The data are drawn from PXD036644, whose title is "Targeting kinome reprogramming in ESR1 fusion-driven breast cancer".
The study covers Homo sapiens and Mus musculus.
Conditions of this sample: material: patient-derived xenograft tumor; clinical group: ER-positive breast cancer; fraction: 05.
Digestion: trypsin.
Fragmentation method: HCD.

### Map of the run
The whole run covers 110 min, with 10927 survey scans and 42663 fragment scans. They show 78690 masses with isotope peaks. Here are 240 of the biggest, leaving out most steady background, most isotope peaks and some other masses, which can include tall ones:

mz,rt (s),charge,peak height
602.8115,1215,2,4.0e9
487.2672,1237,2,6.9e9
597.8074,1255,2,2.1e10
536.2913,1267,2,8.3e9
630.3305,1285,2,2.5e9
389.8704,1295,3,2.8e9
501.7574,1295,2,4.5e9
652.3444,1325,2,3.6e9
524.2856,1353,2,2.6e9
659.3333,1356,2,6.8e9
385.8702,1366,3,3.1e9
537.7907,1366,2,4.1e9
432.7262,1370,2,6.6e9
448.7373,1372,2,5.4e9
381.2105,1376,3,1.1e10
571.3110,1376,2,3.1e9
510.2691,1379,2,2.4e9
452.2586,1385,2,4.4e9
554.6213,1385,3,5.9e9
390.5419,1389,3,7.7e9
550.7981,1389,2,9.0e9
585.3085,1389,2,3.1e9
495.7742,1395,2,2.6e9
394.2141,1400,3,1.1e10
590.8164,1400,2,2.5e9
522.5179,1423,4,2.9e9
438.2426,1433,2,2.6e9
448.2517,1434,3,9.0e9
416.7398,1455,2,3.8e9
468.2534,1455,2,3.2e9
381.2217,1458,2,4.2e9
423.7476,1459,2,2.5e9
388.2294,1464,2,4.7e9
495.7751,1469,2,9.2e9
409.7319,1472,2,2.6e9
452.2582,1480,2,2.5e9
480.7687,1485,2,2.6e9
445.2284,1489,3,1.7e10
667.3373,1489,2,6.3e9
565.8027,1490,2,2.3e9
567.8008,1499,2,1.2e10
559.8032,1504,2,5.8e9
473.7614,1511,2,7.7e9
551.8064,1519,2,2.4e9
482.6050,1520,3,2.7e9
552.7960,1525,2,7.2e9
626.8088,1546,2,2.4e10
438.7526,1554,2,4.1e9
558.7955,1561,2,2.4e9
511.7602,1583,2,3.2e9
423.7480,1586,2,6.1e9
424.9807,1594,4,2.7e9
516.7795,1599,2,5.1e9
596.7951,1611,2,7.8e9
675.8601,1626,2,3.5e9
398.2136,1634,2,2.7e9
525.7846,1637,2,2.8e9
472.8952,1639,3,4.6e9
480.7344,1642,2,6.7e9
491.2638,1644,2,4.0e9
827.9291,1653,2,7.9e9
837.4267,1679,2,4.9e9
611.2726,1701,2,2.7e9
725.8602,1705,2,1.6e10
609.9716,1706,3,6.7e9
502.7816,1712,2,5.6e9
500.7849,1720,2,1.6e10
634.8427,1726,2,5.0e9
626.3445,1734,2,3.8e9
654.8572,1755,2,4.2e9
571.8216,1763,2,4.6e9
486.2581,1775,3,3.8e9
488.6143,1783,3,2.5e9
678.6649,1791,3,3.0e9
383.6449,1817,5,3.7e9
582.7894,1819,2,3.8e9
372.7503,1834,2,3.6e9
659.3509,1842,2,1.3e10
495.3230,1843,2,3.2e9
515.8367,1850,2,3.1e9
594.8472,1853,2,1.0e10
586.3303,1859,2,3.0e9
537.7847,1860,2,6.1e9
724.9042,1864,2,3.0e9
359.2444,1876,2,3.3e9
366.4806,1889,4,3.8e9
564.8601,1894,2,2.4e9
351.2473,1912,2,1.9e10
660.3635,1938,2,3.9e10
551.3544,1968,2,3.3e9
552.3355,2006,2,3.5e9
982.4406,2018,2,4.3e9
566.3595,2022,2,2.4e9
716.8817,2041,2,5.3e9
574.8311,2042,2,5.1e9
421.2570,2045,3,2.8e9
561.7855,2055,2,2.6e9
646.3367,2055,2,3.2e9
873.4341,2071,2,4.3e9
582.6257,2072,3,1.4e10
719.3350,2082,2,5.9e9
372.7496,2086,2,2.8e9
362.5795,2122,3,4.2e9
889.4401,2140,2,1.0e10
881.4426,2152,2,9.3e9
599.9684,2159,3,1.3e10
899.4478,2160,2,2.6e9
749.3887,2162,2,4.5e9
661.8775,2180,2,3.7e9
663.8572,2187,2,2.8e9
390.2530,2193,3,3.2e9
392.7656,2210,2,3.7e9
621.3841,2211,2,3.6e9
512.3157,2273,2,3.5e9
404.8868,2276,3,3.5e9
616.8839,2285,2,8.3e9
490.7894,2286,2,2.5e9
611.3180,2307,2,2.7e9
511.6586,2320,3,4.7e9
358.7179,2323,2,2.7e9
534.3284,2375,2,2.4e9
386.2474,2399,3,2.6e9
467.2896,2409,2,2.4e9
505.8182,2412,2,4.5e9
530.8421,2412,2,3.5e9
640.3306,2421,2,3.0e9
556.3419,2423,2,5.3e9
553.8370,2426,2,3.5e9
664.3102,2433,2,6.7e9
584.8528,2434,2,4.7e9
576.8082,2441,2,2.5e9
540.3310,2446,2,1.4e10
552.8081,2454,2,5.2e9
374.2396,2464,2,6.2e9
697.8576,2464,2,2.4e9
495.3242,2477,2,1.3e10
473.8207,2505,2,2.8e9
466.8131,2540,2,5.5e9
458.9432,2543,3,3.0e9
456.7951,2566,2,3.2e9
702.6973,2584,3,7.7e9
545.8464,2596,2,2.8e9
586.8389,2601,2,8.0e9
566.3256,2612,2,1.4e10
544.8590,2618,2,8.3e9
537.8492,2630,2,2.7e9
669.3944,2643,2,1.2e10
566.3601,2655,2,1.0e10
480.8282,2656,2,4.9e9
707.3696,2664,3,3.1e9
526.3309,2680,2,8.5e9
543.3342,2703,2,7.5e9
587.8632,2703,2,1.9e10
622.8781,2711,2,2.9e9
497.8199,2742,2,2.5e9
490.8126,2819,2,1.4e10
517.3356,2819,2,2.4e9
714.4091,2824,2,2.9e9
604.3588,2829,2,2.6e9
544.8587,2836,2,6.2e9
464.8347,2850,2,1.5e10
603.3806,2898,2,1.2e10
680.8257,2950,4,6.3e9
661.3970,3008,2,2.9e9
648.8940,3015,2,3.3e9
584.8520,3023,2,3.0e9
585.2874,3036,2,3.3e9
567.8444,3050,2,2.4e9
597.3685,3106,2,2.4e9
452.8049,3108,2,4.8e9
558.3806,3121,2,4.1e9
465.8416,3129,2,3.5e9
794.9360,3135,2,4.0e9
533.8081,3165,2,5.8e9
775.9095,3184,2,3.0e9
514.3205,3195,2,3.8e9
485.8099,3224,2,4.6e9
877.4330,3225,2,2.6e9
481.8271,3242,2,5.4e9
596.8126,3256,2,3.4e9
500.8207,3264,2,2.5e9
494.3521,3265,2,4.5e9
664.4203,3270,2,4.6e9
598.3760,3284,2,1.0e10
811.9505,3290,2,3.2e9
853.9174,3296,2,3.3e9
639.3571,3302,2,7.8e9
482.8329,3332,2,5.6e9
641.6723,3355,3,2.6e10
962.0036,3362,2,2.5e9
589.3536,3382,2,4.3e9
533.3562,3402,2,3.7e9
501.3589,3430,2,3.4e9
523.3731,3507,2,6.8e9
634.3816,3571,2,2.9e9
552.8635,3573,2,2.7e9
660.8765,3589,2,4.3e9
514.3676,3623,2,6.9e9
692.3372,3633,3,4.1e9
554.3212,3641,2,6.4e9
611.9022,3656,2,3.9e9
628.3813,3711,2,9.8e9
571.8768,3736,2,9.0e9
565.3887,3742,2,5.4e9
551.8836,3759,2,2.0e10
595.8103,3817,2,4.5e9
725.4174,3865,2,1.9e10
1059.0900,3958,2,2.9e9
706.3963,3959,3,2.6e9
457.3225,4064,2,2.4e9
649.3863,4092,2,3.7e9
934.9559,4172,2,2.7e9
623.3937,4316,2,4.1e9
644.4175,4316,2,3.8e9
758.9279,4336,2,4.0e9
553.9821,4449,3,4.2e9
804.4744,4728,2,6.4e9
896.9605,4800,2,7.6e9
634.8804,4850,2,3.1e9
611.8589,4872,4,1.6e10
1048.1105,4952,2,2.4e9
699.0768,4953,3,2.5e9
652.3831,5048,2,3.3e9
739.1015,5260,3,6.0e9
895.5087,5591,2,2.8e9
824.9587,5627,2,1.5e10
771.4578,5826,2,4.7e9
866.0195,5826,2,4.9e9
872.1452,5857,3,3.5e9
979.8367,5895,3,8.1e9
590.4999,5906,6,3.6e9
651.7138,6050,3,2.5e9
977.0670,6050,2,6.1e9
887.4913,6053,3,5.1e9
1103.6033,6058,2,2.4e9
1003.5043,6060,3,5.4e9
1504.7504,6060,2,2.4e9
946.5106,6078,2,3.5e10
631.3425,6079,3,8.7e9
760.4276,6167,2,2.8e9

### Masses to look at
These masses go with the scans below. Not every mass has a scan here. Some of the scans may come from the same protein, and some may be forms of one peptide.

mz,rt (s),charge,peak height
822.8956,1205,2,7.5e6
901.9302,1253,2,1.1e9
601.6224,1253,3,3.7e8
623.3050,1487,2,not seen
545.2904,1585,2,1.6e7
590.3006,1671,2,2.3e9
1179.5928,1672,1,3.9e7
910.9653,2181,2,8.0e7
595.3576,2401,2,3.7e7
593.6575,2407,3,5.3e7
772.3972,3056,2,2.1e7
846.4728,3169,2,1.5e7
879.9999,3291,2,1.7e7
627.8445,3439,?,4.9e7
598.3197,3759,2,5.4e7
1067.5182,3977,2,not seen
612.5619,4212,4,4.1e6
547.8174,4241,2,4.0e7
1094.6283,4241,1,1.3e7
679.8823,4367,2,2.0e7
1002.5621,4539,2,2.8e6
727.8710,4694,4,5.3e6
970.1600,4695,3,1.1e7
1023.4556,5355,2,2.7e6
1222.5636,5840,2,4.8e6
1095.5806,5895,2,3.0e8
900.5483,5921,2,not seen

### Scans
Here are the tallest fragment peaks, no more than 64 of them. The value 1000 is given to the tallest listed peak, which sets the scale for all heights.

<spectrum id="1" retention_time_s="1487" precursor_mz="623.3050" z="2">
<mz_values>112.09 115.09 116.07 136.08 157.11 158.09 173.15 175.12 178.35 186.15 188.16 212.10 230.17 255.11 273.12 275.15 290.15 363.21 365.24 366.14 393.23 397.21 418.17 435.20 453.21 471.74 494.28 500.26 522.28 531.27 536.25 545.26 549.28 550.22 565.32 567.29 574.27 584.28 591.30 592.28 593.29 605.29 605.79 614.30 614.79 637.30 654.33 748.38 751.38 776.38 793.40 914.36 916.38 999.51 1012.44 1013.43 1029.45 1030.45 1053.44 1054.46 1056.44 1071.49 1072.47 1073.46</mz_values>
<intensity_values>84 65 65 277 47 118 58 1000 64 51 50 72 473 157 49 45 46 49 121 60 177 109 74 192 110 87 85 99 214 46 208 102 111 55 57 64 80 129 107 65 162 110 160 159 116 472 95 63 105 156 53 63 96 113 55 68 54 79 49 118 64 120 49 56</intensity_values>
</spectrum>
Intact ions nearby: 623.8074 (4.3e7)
Sequence: [+229.1629]-YEDRYDR
Reliability: 0.98
Peak assignments: Imm-R-NH3 at 112.09, Imm-Y at 136.08, y1-H2O at 157.11, y1-NH3 at 158.09, y1 at 175.12, whole tag at 230.17, y2-NH3 at 273.12, y2 at 290.15, a1 at 365.24, b1 at 393.23, b4++ at 397.21, y3-H2O at 435.20, y3 at 453.21, a2 at 494.28, b2 at 522.28, b6++ at 536.25, internal-DRYD at 550.22, y4-H2O at 591.30, y4-NH3 at 592.28, prec-H2O++ at 614.30, prec-NH3++ at 614.79, b3 at 637.30, b4-NH3 at 776.38, b4 at 793.40, b6-NH3 at 1054.46, b6 at 1071.49

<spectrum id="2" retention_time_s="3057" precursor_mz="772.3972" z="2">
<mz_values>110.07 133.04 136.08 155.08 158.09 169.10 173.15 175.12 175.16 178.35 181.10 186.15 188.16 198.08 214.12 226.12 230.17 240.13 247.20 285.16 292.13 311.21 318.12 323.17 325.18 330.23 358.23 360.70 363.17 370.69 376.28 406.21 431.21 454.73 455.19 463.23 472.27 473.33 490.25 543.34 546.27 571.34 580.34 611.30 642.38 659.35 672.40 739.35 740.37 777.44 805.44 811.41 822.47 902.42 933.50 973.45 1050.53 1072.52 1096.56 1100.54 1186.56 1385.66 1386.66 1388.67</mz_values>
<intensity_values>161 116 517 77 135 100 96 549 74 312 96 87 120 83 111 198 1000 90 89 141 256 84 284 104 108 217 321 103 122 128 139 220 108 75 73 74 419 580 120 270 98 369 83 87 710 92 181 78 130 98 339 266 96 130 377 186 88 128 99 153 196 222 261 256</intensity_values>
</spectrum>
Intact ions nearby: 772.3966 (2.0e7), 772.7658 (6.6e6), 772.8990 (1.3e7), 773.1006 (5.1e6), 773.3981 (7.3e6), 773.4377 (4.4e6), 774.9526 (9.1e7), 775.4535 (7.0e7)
Sequence: [+229.1629]-QNVAYQYLC[+57.0215]R
Reliability: 0.99
Peak assignments: Imm-C(cam) at 133.04, Imm-Y at 136.08, y1-NH3 at 158.09, y1 at 175.12, internal-NV at 214.12, whole tag at 230.17, internal-NVA at 285.16, internal-YQ at 292.13, y2-NH3 at 318.12, a1 at 330.23, b1 at 358.23, internal-AYQ at 363.17, y3-NH3 at 431.21, internal-YQY at 455.19, b2 at 472.27, a3 at 543.34, b3 at 571.34, y4 at 611.30, b4 at 642.38, y5 at 739.35, a5 at 777.44, b5 at 805.44, y6 at 902.42, b6 at 933.50, y7 at 973.45, y8 at 1072.52, b7 at 1096.56, y9 at 1186.56

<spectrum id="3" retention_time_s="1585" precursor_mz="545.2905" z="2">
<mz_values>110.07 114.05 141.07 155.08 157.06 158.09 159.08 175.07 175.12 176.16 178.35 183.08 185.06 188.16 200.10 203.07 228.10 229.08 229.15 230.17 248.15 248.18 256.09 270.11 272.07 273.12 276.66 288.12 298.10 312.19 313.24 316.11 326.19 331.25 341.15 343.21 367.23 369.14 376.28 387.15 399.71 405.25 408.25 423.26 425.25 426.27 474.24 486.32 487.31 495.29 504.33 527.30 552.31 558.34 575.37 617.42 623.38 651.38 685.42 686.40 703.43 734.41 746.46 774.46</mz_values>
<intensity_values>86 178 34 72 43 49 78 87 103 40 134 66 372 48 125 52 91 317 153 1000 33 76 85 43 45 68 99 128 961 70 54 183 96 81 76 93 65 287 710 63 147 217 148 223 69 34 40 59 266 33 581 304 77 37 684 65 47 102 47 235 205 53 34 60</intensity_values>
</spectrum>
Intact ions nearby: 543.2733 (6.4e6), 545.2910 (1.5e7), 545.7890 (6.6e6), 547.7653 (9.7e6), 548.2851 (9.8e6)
Sequence: [+42.0106]-ADSAQAQK[+229.1629]
Reliability: 0.99
Peak assignments: b1 at 114.05, internal-SA-H2O at 141.07, internal-SA at 159.08, internal-DS-CO at 175.07, internal-DS-H2O at 185.06, internal-AQ at 200.10, internal-DS at 203.07, b2 at 229.08, whole tag at 230.17, a3 at 288.12, b3-H2O at 298.10, b3 at 316.11, b4-H2O at 369.14, y1 at 376.28, b4 at 387.15, y2-H2O at 486.32, y2-NH3 at 487.31, y2 at 504.33, y3-NH3 at 558.34, y3 at 575.37, y4-H2O at 685.42, y4-NH3 at 686.40, y4 at 703.43, y5 at 774.46

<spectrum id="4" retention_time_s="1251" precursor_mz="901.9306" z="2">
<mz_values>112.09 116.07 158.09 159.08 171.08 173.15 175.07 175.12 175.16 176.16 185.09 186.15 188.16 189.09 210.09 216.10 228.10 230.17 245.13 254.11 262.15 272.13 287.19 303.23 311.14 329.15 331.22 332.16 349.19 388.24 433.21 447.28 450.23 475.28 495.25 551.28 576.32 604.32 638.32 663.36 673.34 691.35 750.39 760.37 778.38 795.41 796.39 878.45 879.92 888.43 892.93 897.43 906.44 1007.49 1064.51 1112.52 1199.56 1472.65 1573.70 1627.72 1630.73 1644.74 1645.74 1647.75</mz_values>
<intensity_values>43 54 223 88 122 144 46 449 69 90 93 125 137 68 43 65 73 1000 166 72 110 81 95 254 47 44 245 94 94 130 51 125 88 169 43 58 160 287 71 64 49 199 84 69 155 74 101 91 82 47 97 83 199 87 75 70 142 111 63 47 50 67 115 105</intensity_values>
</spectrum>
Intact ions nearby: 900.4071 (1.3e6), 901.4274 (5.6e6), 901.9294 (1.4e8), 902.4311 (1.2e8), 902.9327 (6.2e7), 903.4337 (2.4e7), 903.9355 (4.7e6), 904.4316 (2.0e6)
Sequence: [+229.1629]-TGSESSQTGTSTTSSR
Reliability: 0.99
Peak assignments: Imm-R-NH3 at 112.09, y1-NH3 at 158.09, internal-TG at 159.08, internal-TS-H2O at 171.08, internal-SS at 175.07, y1 at 175.12, internal-TS at 189.09, internal-SQ at 216.10, whole tag at 230.17, y2-NH3 at 245.13, y2 at 262.15, a1 at 303.23, b1 at 331.22, y3-NH3 at 332.16, y3 at 349.19, b2 at 388.24, y4-NH3 at 433.21, a3 at 447.28, y4 at 450.23, b3 at 475.28, y5 at 551.28, a4 at 576.32, b4 at 604.32, y6 at 638.32, a5 at 663.36, b5-H2O at 673.34, b5 at 691.35, a6 at 750.39, b6-H2O at 760.37, b6 at 778.38, y8 at 796.39, a7 at 878.45, b7-H2O at 888.43, prec-H2O++ at 892.93, y9 at 897.43, b7 at 906.44, b8 at 1007.49, b9 at 1064.51, y11 at 1112.52, y12 at 1199.56, y15 at 1472.65

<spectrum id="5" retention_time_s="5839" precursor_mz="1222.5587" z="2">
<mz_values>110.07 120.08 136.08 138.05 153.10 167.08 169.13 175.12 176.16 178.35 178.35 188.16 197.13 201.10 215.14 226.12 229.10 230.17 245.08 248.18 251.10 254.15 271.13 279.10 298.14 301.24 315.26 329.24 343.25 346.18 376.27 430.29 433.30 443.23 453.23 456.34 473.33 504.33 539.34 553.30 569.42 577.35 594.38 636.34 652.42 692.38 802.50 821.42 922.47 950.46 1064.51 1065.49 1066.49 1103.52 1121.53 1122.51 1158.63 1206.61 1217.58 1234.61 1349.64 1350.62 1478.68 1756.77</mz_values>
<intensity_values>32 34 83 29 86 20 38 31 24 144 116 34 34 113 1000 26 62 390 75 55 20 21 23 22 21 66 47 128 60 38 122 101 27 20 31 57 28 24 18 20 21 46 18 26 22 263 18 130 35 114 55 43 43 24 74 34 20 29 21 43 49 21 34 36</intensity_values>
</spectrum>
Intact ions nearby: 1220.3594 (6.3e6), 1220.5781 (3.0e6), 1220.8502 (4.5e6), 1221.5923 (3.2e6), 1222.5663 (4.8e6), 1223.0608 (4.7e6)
Sequence: [+229.1629]-VTFDEENGLDEYDEVP[+15.9949]MPV picked at isotope +1
Reliability: 0.80
Other possibilities: [+229.1629]-VTFDEENGLDEYDEVPM[+15.9949]PV picked at isotope +1 [0.15]
Peak assignments for the leading candidate: Imm-F at 120.08, Imm-Y at 136.08, y2-H2O at 197.13, internal-MP-CO at 201.10, y2 at 215.14, internal-MP at 229.10, whole tag at 230.17, internal-DE at 245.08, internal-YD-CO at 251.10, internal-YD at 279.10, a1 at 301.24, b1 at 329.24, y3 at 346.18, b2 at 430.29, b3 at 577.35, b4 at 692.38, b5 at 821.42, a6 at 922.47, b6 at 950.46, b7 at 1064.51, b8-H2O at 1103.52, b8 at 1121.53, a9 at 1206.61, b9-NH3 at 1217.58, b9 at 1234.61, b10 at 1349.64, b11 at 1478.68, b13 at 1756.77

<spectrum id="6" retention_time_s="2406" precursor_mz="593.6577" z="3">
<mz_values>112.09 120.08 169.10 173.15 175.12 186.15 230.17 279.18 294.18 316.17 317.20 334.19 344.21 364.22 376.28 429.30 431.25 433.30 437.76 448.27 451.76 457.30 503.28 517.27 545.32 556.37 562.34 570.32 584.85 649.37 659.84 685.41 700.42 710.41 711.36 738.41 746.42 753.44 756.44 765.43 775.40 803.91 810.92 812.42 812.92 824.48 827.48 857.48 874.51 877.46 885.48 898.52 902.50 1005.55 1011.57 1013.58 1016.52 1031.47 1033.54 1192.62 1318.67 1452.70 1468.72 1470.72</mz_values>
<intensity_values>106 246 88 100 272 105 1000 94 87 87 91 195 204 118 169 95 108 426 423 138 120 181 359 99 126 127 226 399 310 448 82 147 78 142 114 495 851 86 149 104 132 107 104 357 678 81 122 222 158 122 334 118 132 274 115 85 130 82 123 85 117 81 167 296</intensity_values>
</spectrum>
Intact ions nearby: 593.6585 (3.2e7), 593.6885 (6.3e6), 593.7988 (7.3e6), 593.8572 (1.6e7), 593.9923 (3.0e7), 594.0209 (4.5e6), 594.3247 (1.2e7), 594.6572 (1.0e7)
Sequence: [+229.1629]-SNRPAFMPSEGK[+229.1629]
Reliability: 0.99
Peak assignments: Imm-R-NH3 at 112.09, Imm-F at 120.08, whole tag at 230.17, b3++ at 294.18, internal-PAF at 316.17, b1 at 317.20, b4-NH3++ at 334.19, y1 at 376.28, b2 at 431.25, y2 at 433.30, b6++ at 451.76, b7++ at 517.27, y3 at 562.34, b3-NH3 at 570.32, y4 at 649.37, b5-NH3 at 738.41, y5 at 746.42, a6 at 874.51, y6 at 877.46, b6-NH3 at 885.48, b6 at 902.50, a7 at 1005.55, b7-NH3 at 1016.52, b7 at 1033.54, y9 at 1192.62

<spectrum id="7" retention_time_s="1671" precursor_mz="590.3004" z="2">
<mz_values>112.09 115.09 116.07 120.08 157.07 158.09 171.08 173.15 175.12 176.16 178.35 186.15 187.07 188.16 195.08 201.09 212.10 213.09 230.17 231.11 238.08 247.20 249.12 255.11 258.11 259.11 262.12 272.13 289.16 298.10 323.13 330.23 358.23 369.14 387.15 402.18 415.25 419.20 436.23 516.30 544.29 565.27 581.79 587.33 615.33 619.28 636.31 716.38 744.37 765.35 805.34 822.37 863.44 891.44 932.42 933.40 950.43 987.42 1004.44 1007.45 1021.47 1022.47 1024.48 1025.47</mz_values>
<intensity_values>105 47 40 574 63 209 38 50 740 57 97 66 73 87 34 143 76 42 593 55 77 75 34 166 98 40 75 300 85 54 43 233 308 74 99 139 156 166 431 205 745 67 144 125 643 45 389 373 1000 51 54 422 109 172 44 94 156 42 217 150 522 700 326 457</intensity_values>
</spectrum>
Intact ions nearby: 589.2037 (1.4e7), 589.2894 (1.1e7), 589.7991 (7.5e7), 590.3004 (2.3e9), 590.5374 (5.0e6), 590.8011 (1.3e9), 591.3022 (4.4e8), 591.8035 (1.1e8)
Sequence: [+229.1629]-QGEAEFNR
Reliability: 0.99
Peak assignments: Imm-R-NH3 at 112.09, Imm-F at 120.08, y1-NH3 at 158.09, y1 at 175.12, internal-GE at 187.07, internal-EA at 201.09, whole tag at 230.17, internal-GEA at 258.11, internal-FN at 262.12, y2-NH3 at 272.13, y2 at 289.16, a1 at 330.23, b1 at 358.23, internal-GEAE at 387.15, b2 at 415.25, y3-NH3 at 419.20, y3 at 436.23, a3 at 516.30, b3 at 544.29, y4 at 565.27, prec-NH3++ at 581.79, a4 at 587.33, b4 at 615.33, y5-NH3 at 619.28, y5 at 636.31, a5 at 716.38, b5 at 744.37, y6 at 765.35, y7-NH3 at 805.34, y7 at 822.37, a6 at 863.44, b6 at 891.44

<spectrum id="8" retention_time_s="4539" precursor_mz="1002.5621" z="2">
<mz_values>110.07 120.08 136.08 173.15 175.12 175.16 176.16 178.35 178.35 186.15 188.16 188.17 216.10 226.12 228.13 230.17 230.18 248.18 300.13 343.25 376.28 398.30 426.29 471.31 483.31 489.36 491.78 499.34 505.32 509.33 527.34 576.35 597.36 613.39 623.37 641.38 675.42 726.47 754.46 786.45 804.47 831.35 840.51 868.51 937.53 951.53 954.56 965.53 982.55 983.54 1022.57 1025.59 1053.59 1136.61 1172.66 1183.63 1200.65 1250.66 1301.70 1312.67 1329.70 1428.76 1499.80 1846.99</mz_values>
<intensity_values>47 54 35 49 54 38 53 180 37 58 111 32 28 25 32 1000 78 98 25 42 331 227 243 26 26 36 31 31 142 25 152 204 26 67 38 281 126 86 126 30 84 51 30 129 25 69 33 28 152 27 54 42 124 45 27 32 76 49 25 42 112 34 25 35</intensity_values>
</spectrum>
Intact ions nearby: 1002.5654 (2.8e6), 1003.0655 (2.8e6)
Sequence: [+229.1629]-PVTNLNNAFEVAEK[+229.1629]
Reliability: 0.99
Peak assignments: Imm-F at 120.08, internal-TN at 216.10, internal-NL at 228.13, whole tag at 230.17, internal-NNA at 300.13, y1 at 376.28, a2 at 398.30, b2 at 426.29, a3 at 499.34, y2 at 505.32, b3-H2O at 509.33, b3 at 527.34, y3 at 576.35, a4 at 613.39, b4-H2O at 623.37, b4 at 641.38, y4 at 675.42, a5 at 726.47, b5 at 754.46, y5-H2O at 786.45, y5 at 804.47, a6 at 840.51, b6 at 868.51, y6 at 951.53, a7 at 954.56, b7-NH3 at 965.53, b7 at 982.55, y7 at 1022.57, a8 at 1025.59, b8 at 1053.59, y8 at 1136.61, a9 at 1172.66, b9-NH3 at 1183.63, b9 at 1200.65, y9 at 1250.66, a10 at 1301.70, b10-NH3 at 1312.67, b10 at 1329.70, b11 at 1428.76, b12 at 1499.80

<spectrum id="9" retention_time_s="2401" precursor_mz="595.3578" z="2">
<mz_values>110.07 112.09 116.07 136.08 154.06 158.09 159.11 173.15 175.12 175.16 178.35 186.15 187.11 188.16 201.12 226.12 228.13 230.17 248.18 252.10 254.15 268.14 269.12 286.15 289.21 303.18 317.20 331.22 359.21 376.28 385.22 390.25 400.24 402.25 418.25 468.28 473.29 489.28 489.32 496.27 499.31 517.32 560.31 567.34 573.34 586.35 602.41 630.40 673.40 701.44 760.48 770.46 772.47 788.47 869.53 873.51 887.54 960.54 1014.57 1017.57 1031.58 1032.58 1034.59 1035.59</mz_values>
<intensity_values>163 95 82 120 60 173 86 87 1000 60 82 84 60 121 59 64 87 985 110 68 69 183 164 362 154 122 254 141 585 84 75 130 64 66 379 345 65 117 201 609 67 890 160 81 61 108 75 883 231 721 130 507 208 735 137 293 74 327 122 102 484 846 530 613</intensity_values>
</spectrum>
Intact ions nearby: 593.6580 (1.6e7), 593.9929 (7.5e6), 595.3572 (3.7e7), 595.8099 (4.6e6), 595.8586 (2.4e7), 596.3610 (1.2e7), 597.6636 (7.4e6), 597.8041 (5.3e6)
Sequence: [+229.1629]-STVLASVQR
Reliability: 0.99
Peak assignments: Imm-R-NH3 at 112.09, y1-NH3 at 158.09, internal-SV-CO at 159.11, y1 at 175.12, internal-SV at 187.11, internal-TV at 201.12, internal-VQ at 228.13, whole tag at 230.17, y2-NH3 at 286.15, a1 at 289.21, y2 at 303.18, b1 at 317.20, y3-NH3 at 385.22, a2 at 390.25, b2-H2O at 400.24, y3 at 402.25, b2 at 418.25, y4 at 489.28, a3 at 489.32, b3-H2O at 499.31, b3 at 517.32, y5 at 560.31, prec-H2O++ at 586.35, a4 at 602.41, b4 at 630.40, y6 at 673.40, b5 at 701.44, a6 at 760.48, b6-H2O at 770.46, y7 at 772.47, b6 at 788.47, b7-H2O at 869.53, y8 at 873.51, b7 at 887.54

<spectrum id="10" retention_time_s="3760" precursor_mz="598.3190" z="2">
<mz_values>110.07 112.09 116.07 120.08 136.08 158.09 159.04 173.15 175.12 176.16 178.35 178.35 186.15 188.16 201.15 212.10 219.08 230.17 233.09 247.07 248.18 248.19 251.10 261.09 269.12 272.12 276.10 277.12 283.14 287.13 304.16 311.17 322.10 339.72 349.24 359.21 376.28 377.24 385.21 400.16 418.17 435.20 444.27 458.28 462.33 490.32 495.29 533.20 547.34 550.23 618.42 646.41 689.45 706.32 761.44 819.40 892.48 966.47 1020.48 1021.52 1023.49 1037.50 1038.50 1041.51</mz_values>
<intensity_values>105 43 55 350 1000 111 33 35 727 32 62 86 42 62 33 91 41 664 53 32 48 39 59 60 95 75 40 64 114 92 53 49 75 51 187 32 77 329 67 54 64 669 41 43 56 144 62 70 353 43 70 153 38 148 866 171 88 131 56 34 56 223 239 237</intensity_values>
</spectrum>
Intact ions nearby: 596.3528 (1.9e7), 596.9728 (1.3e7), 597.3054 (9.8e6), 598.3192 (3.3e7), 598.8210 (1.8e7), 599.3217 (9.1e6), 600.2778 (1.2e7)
Sequence: [+229.1629]-FLGVDMER
Reliability: 0.99
Peak assignments: Imm-R-NH3 at 112.09, Imm-F at 120.08, y1-NH3 at 158.09, y1 at 175.12, internal-DM-CO at 219.08, whole tag at 230.17, internal-ME-CO at 233.09, internal-DM at 247.07, internal-ME at 261.09, internal-GVD at 272.12, y2-NH3 at 287.13, y2 at 304.16, a1 at 349.24, b1 at 377.24, internal-LGVD at 385.21, y3-NH3 at 418.17, y3 at 435.20, a2 at 462.33, b2 at 490.32, y4-NH3 at 533.20, b3 at 547.34, y4 at 550.23, a4 at 618.42, b4 at 646.41, y6 at 706.32, b5 at 761.44, y7 at 819.40, b6 at 892.48, b7 at 1021.52

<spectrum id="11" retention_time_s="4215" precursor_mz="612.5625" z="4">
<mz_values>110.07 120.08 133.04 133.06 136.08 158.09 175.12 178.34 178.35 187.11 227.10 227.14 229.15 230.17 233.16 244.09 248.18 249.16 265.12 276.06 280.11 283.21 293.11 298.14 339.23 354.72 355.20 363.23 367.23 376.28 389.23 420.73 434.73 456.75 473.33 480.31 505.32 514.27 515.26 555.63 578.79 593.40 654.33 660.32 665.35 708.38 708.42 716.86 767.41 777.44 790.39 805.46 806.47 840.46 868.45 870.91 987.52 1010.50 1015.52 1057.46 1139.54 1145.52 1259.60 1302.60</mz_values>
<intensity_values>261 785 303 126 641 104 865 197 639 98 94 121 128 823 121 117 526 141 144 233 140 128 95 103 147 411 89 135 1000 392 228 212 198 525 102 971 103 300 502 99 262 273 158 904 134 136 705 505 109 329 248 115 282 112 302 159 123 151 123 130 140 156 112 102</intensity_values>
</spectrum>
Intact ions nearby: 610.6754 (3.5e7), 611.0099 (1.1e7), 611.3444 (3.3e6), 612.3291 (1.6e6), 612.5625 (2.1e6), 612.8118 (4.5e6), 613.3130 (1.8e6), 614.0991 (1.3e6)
Sequence: [+229.1629]-HLLDC[+57.0215]FIYEDQIRPQDR
Reliability: 0.99
Peak assignments: Imm-H at 110.07, Imm-F at 120.08, Imm-C(cam) at 133.04, Imm-Y at 136.08, y1-NH3 at 158.09, y1 at 175.12, whole tag at 230.17, internal-DQ at 244.09, internal-YE-CO at 265.12, internal-DC[+57.0215] at 276.06, internal-YE at 293.11, a1 at 339.23, b4++ at 354.72, b1 at 367.23, b5++ at 434.73, y7++ at 456.75, b2 at 480.31, y8++ at 514.27, y4 at 515.26, y9++ at 578.79, b3 at 593.40, y5-NH3 at 654.33, y10++ at 660.32, b4 at 708.42, y11++ at 716.86, y6-NH3 at 767.41, y12++ at 790.39, a5 at 840.46, b5 at 868.45, a6 at 987.52, y8-NH3 at 1010.50, b6 at 1015.52, y9-NH3 at 1139.54, y10-NH3 at 1302.60

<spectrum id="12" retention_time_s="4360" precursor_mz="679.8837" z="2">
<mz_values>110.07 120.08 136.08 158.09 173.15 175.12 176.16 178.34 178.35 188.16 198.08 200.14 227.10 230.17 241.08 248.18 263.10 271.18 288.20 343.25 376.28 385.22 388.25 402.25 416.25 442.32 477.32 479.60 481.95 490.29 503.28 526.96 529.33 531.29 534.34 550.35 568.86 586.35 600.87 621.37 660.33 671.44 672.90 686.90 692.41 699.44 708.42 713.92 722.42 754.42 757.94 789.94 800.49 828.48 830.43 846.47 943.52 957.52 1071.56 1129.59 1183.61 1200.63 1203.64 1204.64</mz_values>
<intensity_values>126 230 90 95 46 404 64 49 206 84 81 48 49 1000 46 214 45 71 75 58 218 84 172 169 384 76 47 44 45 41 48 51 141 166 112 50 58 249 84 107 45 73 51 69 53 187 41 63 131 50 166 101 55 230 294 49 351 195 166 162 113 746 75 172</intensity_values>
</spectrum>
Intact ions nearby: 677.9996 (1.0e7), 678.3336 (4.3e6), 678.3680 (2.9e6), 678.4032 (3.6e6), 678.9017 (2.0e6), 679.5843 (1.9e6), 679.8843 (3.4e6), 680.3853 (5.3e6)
Sequence: [+229.1629]-WIGLEENLR
Reliability: 0.99
Peak assignments: y1-NH3 at 158.09, y1 at 175.12, whole tag at 230.17, y2-NH3 at 271.18, y2 at 288.20, y3-NH3 at 385.22, a1 at 388.25, y3 at 402.25, b1 at 416.25, b2 at 529.33, y4 at 531.29, b3 at 586.35, y5 at 660.33, a4 at 671.44, b4 at 699.44, a5 at 800.49, b5 at 828.48, y7 at 830.43, y8 at 943.52, b6 at 957.52, b7 at 1071.56

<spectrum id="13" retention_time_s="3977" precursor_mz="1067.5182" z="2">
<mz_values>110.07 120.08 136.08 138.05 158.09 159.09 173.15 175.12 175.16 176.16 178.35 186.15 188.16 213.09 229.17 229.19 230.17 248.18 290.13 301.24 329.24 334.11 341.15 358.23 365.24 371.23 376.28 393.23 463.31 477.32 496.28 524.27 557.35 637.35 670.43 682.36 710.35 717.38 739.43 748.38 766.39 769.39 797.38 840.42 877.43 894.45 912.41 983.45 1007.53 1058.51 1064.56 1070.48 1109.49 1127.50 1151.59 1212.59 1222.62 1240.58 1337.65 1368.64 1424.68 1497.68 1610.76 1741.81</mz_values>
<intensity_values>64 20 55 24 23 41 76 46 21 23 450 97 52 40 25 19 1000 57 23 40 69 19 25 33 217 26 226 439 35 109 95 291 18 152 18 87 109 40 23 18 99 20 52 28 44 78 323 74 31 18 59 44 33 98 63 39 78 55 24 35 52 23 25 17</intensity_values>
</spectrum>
Sequence: [+229.1629]-YMWSDASGLQEC[+57.0215]TK[+229.1629]
Reliability: 0.99
Peak assignments: Imm-Y at 136.08, Imm-W at 159.09, whole tag at 230.17, a1 at 365.24, y1 at 376.28, b1 at 393.23, y2 at 477.32, a2 at 496.28, b2 at 524.27, y3 at 637.35, a3 at 682.36, b3 at 710.35, y4-H2O at 748.38, y4 at 766.39, a4 at 769.39, b4 at 797.38, y5-NH3 at 877.43, y5 at 894.45, b5 at 912.41, b6 at 983.45, y6 at 1007.53, prec-H2O++ at 1058.51, y7 at 1064.56, b7 at 1070.48, b8-H2O at 1109.49, b8 at 1127.50, y8 at 1151.59, a9 at 1212.59, y9 at 1222.62, b9 at 1240.58, y10 at 1337.65, b10 at 1368.64, y11 at 1424.68, b11 at 1497.68, y12 at 1610.76, y13 at 1741.81

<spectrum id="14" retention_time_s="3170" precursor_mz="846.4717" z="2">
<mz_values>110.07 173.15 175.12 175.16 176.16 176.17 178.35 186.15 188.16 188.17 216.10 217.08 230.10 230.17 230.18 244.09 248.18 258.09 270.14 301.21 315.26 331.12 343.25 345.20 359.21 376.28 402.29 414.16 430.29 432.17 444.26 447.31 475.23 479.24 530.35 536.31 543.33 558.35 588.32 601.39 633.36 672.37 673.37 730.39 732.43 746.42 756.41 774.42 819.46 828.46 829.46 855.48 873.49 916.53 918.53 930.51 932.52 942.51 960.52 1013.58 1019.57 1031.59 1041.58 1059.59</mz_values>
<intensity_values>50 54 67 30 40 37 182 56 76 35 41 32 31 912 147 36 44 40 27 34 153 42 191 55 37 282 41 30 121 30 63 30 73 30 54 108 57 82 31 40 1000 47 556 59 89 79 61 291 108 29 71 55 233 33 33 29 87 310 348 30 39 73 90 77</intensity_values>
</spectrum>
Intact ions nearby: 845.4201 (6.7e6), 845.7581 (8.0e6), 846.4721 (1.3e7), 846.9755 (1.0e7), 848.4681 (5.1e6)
Sequence: [+229.1629]-LSQDTVSVPC[+57.0215]K[+229.1629]
Reliability: 0.99
Peak assignments: internal-SQ at 216.10, internal-DT at 217.08, internal-PC[+57.0215]-CO at 230.10, whole tag at 230.17, internal-QD at 244.09, internal-PC[+57.0215] at 258.09, a1 at 315.26, internal-SQD at 331.12, b1 at 343.25, y1 at 376.28, a2 at 402.29, b2 at 430.29, internal-SQDT at 432.17, a3 at 530.35, y2 at 536.31, b3 at 558.35, y3 at 633.36, b4 at 673.37, y4 at 732.43, a5 at 746.42, b5-H2O at 756.41, b5 at 774.42, y5 at 819.46, b6-H2O at 855.48, b6 at 873.49, y6 at 918.53, a7 at 932.52, b7-H2O at 942.51, b7 at 960.52, y7 at 1019.57, a8 at 1031.59, b8-H2O at 1041.58, b8 at 1059.59

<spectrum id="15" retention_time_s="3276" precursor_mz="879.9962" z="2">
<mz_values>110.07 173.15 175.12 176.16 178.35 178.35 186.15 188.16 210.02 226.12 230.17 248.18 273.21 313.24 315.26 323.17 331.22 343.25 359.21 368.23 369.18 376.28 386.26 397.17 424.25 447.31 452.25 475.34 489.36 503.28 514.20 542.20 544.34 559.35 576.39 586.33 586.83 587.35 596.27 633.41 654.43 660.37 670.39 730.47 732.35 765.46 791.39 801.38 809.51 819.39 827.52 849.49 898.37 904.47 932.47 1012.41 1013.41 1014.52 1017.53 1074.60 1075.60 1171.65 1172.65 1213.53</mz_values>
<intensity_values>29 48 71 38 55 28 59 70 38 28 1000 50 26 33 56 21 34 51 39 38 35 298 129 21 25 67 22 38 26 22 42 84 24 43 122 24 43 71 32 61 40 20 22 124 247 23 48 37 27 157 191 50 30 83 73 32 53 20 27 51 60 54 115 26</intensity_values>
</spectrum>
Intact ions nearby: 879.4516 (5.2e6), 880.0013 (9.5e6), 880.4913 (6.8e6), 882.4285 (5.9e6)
Sequence: [+229.1629]-LC[+57.0215]NDSLPPGTVK[+229.1629]
Reliability: 0.99
Peak assignments: whole tag at 230.17, a1 at 315.26, b1 at 343.25, y1 at 376.28, internal-PPGTV at 452.25, y2 at 475.34, b2 at 503.28, y3 at 576.39, y4 at 633.41, y5 at 730.47, b4 at 732.35, a5 at 791.39, b5-H2O at 801.38, y6-H2O at 809.51, b5 at 819.39, y6 at 827.52, a6 at 904.47, b6 at 932.47

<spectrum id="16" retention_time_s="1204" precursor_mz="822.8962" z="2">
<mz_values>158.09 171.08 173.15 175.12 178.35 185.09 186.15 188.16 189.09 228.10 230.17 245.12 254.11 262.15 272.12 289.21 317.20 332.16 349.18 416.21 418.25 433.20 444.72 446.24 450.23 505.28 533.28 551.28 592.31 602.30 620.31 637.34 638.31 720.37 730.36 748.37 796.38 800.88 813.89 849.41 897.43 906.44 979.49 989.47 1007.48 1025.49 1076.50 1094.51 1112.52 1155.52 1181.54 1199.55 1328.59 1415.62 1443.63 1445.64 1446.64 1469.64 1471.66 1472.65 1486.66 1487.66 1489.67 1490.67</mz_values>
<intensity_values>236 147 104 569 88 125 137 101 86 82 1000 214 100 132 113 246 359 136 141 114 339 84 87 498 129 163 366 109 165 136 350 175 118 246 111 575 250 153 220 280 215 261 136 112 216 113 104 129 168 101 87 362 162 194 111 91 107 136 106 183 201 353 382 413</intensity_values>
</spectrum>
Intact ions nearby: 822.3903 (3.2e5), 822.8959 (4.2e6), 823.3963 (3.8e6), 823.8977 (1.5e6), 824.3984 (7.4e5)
Relative to scan 4, the neutral mass is about 158.07 Da lighter. Recurring here: that scan's y3, y4, y5, y6, y8, y9, y11 and y12. Shifted by that mass: scan 4's b3 to 317.20 (b1 here), b4 to 446.24 (b2 here), b5 to 533.28 (b3 here), b6 to 620.31 (b4 here), b7 to 748.37 (b5 here).
Sequence: [+229.1629]-SESSQTGTSTTSSR
Reliability: 0.99
Peak assignments: y1-NH3 at 158.09, internal-TS-H2O at 171.08, y1 at 175.12, internal-TS at 189.09, whole tag at 230.17, y2-NH3 at 245.12, y2 at 262.15, a1 at 289.21, b1 at 317.20, y3-NH3 at 332.16, y3 at 349.18, a2 at 418.25, y4-NH3 at 433.20, b2 at 446.24, y4 at 450.23, a3 at 505.28, b3 at 533.28, y5 at 551.28, a4 at 592.31, b4-H2O at 602.30, b4 at 620.31, y6 at 638.31, a5 at 720.37, b5-H2O at 730.36, b5 at 748.37, y8 at 796.38, prec-H2O++ at 813.89, b6 at 849.41, y9 at 897.43, b7 at 906.44, a8 at 979.49, b8-H2O at 989.47, b8 at 1007.48, y10 at 1025.49, b9-H2O at 1076.50, b9 at 1094.51, y11 at 1112.52, y12-H2O at 1181.54, y12 at 1199.55, y13 at 1328.59

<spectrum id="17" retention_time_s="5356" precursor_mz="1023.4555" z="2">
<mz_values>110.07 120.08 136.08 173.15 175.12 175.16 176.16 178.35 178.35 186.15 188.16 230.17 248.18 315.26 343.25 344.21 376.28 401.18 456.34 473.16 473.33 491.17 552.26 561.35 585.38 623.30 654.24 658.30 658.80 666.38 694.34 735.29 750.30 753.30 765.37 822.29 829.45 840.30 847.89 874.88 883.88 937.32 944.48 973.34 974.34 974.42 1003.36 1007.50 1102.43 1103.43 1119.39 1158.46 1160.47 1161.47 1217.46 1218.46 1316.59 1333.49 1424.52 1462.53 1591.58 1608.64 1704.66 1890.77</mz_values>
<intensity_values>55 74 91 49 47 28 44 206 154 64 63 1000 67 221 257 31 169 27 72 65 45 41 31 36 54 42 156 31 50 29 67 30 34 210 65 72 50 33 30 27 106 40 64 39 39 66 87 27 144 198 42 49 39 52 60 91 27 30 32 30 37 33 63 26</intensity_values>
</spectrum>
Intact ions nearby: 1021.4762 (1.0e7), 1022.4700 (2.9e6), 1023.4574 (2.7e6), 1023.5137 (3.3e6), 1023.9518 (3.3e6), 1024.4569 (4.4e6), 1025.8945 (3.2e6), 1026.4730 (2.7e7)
Sequence: [+229.1629]-IIEEDDAYDFSTDYV plus a sodium ion in place of a proton (+21.982 Da), site not determined
Reliability: 0.40
Peak assignments: Imm-F at 120.08, Imm-Y at 136.08, whole tag at 230.17, a1 at 315.26, b1 at 343.25, b2 at 456.34, internal-FSTD[+21.9819] at 473.16, b3 at 585.38, y6-H2O at 735.29, y6 at 753.30, b5 at 829.45, b6 at 944.48, y9 at 1102.43, y9 isotope at 1103.43, y10 at 1217.46

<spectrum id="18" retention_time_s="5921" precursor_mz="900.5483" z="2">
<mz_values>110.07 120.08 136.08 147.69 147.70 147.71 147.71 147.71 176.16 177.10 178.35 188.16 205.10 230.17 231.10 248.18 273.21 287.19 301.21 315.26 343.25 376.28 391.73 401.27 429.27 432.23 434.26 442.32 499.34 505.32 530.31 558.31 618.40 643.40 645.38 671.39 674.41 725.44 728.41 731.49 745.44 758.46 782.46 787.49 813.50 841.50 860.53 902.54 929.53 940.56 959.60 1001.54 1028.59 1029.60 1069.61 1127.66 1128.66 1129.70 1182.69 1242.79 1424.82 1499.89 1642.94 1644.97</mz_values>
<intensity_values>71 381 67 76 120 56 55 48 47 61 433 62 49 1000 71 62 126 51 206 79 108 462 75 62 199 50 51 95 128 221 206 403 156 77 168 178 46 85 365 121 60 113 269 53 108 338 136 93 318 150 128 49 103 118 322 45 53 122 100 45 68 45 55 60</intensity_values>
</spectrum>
Sequence: [+229.1629]-AQELGLVELLEK[+229.1629]
Reliability: 0.99
Peak assignments: whole tag at 230.17, a1 at 273.21, b1 at 301.21, y1 at 376.28, a2 at 401.27, b2 at 429.27, y2 at 505.32, a3 at 530.31, b3 at 558.31, y3 at 618.40, a4 at 643.40, b4 at 671.39, b5 at 728.41, y4 at 731.49, a6 at 813.50, b6 at 841.50, y5 at 860.53, b7 at 940.56, y6 at 959.60, b8 at 1069.61, y8 at 1129.70, b9 at 1182.69, y9 at 1242.79, b11 at 1424.82, y11 at 1499.89

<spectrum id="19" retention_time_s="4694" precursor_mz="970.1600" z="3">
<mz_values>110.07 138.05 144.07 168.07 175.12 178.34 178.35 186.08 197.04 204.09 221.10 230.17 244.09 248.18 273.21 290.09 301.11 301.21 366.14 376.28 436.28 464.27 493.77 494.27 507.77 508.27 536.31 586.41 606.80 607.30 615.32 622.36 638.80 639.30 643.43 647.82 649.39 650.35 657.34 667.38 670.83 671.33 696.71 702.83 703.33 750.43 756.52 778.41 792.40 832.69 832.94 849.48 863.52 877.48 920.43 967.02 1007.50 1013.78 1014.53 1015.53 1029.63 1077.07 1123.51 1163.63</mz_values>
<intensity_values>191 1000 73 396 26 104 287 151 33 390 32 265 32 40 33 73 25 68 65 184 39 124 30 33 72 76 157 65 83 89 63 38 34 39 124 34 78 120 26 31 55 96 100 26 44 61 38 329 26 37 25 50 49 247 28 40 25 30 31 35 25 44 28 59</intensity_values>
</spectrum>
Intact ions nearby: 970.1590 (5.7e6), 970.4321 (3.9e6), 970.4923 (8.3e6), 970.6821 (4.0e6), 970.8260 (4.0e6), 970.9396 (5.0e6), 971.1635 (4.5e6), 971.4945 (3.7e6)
Sequence: [+229.1629]-AYWQVHM[+15.9949]DQLEVGNELTLC[+57.0215]K[+229.1629]
Reliability: 0.99
Peak assignments: Imm-H at 110.07, whole tag at 230.17, a1 at 273.21, internal-GNE at 301.11, b1 at 301.21, y1 at 376.28, a2 at 436.28, b2 at 464.27, b6++ at 507.77, b6++ isotope at 508.27, y2 at 536.31, a3 at 622.36, b8++ at 638.80, b8++ isotope at 639.30, y3 at 649.39, b3 at 650.35, b9++ at 702.83, b9++ isotope at 703.33, y4 at 750.43, b4 at 778.41, a5 at 849.48, y5 at 863.52, b5 at 877.48, y15-H2O++ at 1007.50, b6 at 1014.53, b6 isotope at 1015.53, y8 at 1163.63

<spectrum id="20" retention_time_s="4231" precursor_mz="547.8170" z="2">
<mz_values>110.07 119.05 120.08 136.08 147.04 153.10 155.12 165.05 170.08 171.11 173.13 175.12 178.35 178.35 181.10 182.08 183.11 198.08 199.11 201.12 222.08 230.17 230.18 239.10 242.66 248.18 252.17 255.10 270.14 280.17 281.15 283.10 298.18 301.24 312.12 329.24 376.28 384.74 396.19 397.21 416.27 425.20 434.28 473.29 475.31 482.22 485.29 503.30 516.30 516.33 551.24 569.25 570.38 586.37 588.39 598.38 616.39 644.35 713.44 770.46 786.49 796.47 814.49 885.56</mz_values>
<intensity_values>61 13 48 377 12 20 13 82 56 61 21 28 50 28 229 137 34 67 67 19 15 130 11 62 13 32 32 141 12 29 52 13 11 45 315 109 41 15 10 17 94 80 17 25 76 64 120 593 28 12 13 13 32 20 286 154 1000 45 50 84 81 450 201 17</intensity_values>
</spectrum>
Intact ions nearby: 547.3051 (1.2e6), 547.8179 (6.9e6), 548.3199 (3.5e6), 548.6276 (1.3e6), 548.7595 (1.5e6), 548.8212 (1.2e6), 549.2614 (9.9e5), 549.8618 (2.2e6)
Sequence: [+229.1629]-VSSLPTVY
Reliability: 0.99
Peak assignments: Imm-Y at 136.08, internal-PT-CO at 171.11, internal-SL-CO at 173.13, internal-PT-H2O at 181.10, y1 at 182.08, internal-SL-H2O at 183.11, internal-PT at 199.11, internal-SL at 201.12, whole tag at 230.17, internal-SLP-H2O at 280.17, y2 at 281.15, internal-SLP at 298.18, a1 at 301.24, b1 at 329.24, b2 at 416.27, a3 at 475.31, b3-H2O at 485.29, b3 at 503.30, a4 at 588.39, b4-H2O at 598.38, b4 at 616.39, b5 at 713.44, a6 at 786.49, b6-H2O at 796.47, b6 at 814.49

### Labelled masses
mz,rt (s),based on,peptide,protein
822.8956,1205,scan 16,[+229.1629]-SESSQTGTSTTSSR,EIF4B
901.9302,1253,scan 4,[+229.1629]-TGSESSQTGTSTTSSR,EIF4B
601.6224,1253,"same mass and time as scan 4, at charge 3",[+229.1629]-TGSESSQTGTSTTSSR,EIF4B
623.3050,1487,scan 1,[+229.1629]-YEDRYDR,EIF4B
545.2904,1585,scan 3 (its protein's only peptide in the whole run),[+42.0106]-ADSAQAQK[+229.1629],HSD3B7 (rests on one peptide)
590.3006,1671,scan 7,[+229.1629]-QGEAEFNR,ACTN4
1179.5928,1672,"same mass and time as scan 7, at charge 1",[+229.1629]-QGEAEFNR,ACTN4
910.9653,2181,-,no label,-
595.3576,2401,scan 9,[+229.1629]-STVLASVQR,XPO6
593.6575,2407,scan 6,[+229.1629]-SNRPAFMPSEGK[+229.1629],ACTN4 (or a close relative)
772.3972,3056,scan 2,[+229.1629]-QNVAYQYLC[+57.0215]R,IQGAP3
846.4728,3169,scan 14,[+229.1629]-LSQDTVSVPC[+57.0215]K[+229.1629],Ctsd
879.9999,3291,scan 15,[+229.1629]-LC[+57.0215]NDSLPPGTVK[+229.1629],XPO6
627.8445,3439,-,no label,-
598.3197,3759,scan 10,[+229.1629]-FLGVDMER,IQGAP3
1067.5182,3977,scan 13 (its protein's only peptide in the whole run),[+229.1629]-YMWSDASGLQEC[+57.0215]TK[+229.1629],TECPR1 (rests on one peptide)
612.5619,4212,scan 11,[+229.1629]-HLLDC[+57.0215]FIYEDQIRPQDR,Slc4a1
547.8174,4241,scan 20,[+229.1629]-VSSLPTVY,Ctsd
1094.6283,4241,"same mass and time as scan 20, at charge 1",[+229.1629]-VSSLPTVY,Ctsd
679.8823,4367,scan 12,[+229.1629]-WIGLEENLR,Slc4a1
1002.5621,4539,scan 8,[+229.1629]-PVTNLNNAFEVAEK[+229.1629],ACTN4
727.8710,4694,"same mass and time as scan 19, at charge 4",[+229.1629]-AYWQVHM[+15.9949]DQLEVGNELTLC[+57.0215]K[+229.1629],Ctsd
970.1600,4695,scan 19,[+229.1629]-AYWQVHM[+15.9949]DQLEVGNELTLC[+57.0215]K[+229.1629],Ctsd
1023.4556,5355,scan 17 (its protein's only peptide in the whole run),"[+229.1629]-IIEEDDAYDFSTDYV and a sodium ion in place of a proton (+21.982 Da), position not fixed by the fragments (only a guess)","GNL3, if the peptide is right (rests on one peptide)"
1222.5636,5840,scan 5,[+229.1629]-VTFDEENGLDEYDEVP[+15.9949]MPV picked at isotope +1 (site uncertain),Slc4a1
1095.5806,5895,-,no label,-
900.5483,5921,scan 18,[+229.1629]-AQELGLVELLEK[+229.1629],IQGAP3

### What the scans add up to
- Scans 1, 4 and 16: 3 peptides of Eukaryotic translation initiation factor 4B (EIF4B, P23588). These scans cover residues 298-304 and 420-435 of its 611 residues.
- Scans 2, 10 and 18: 3 peptides of Ras GTPase-activating-like protein IQGAP3 (IQGAP3, Q86VI3). These scans cover residues 27-36, 346-357 and 1581-1588 of its 1631 residues.
- Scans 5, 11 and 12: 3 peptides of Band 3 anion transport protein (Slc4a1, P04919, Mus musculus). These scans cover residues 95-103, 148-164 and 911-929 of its 929 residues.
- Scans 6, 7 and 8: 3 peptides of Alpha-actinin-4 (ACTN4, O43707). These scans cover residues 220-233, 367-378 and 806-813 of its 911 residues. 1 of the peptides could also come from a close relative.
- Scans 9 and 15: 2 peptides of Exportin-6 (XPO6, Q96QU8). These scans cover residues 956-964 and 1113-1124 of its 1125 residues.
- Scans 14, 19 and 20: 3 peptides of Cathepsin D (Ctsd, P18242, Mus musculus). These scans cover residues 151-161, 266-285 and 330-337 of its 410 residues.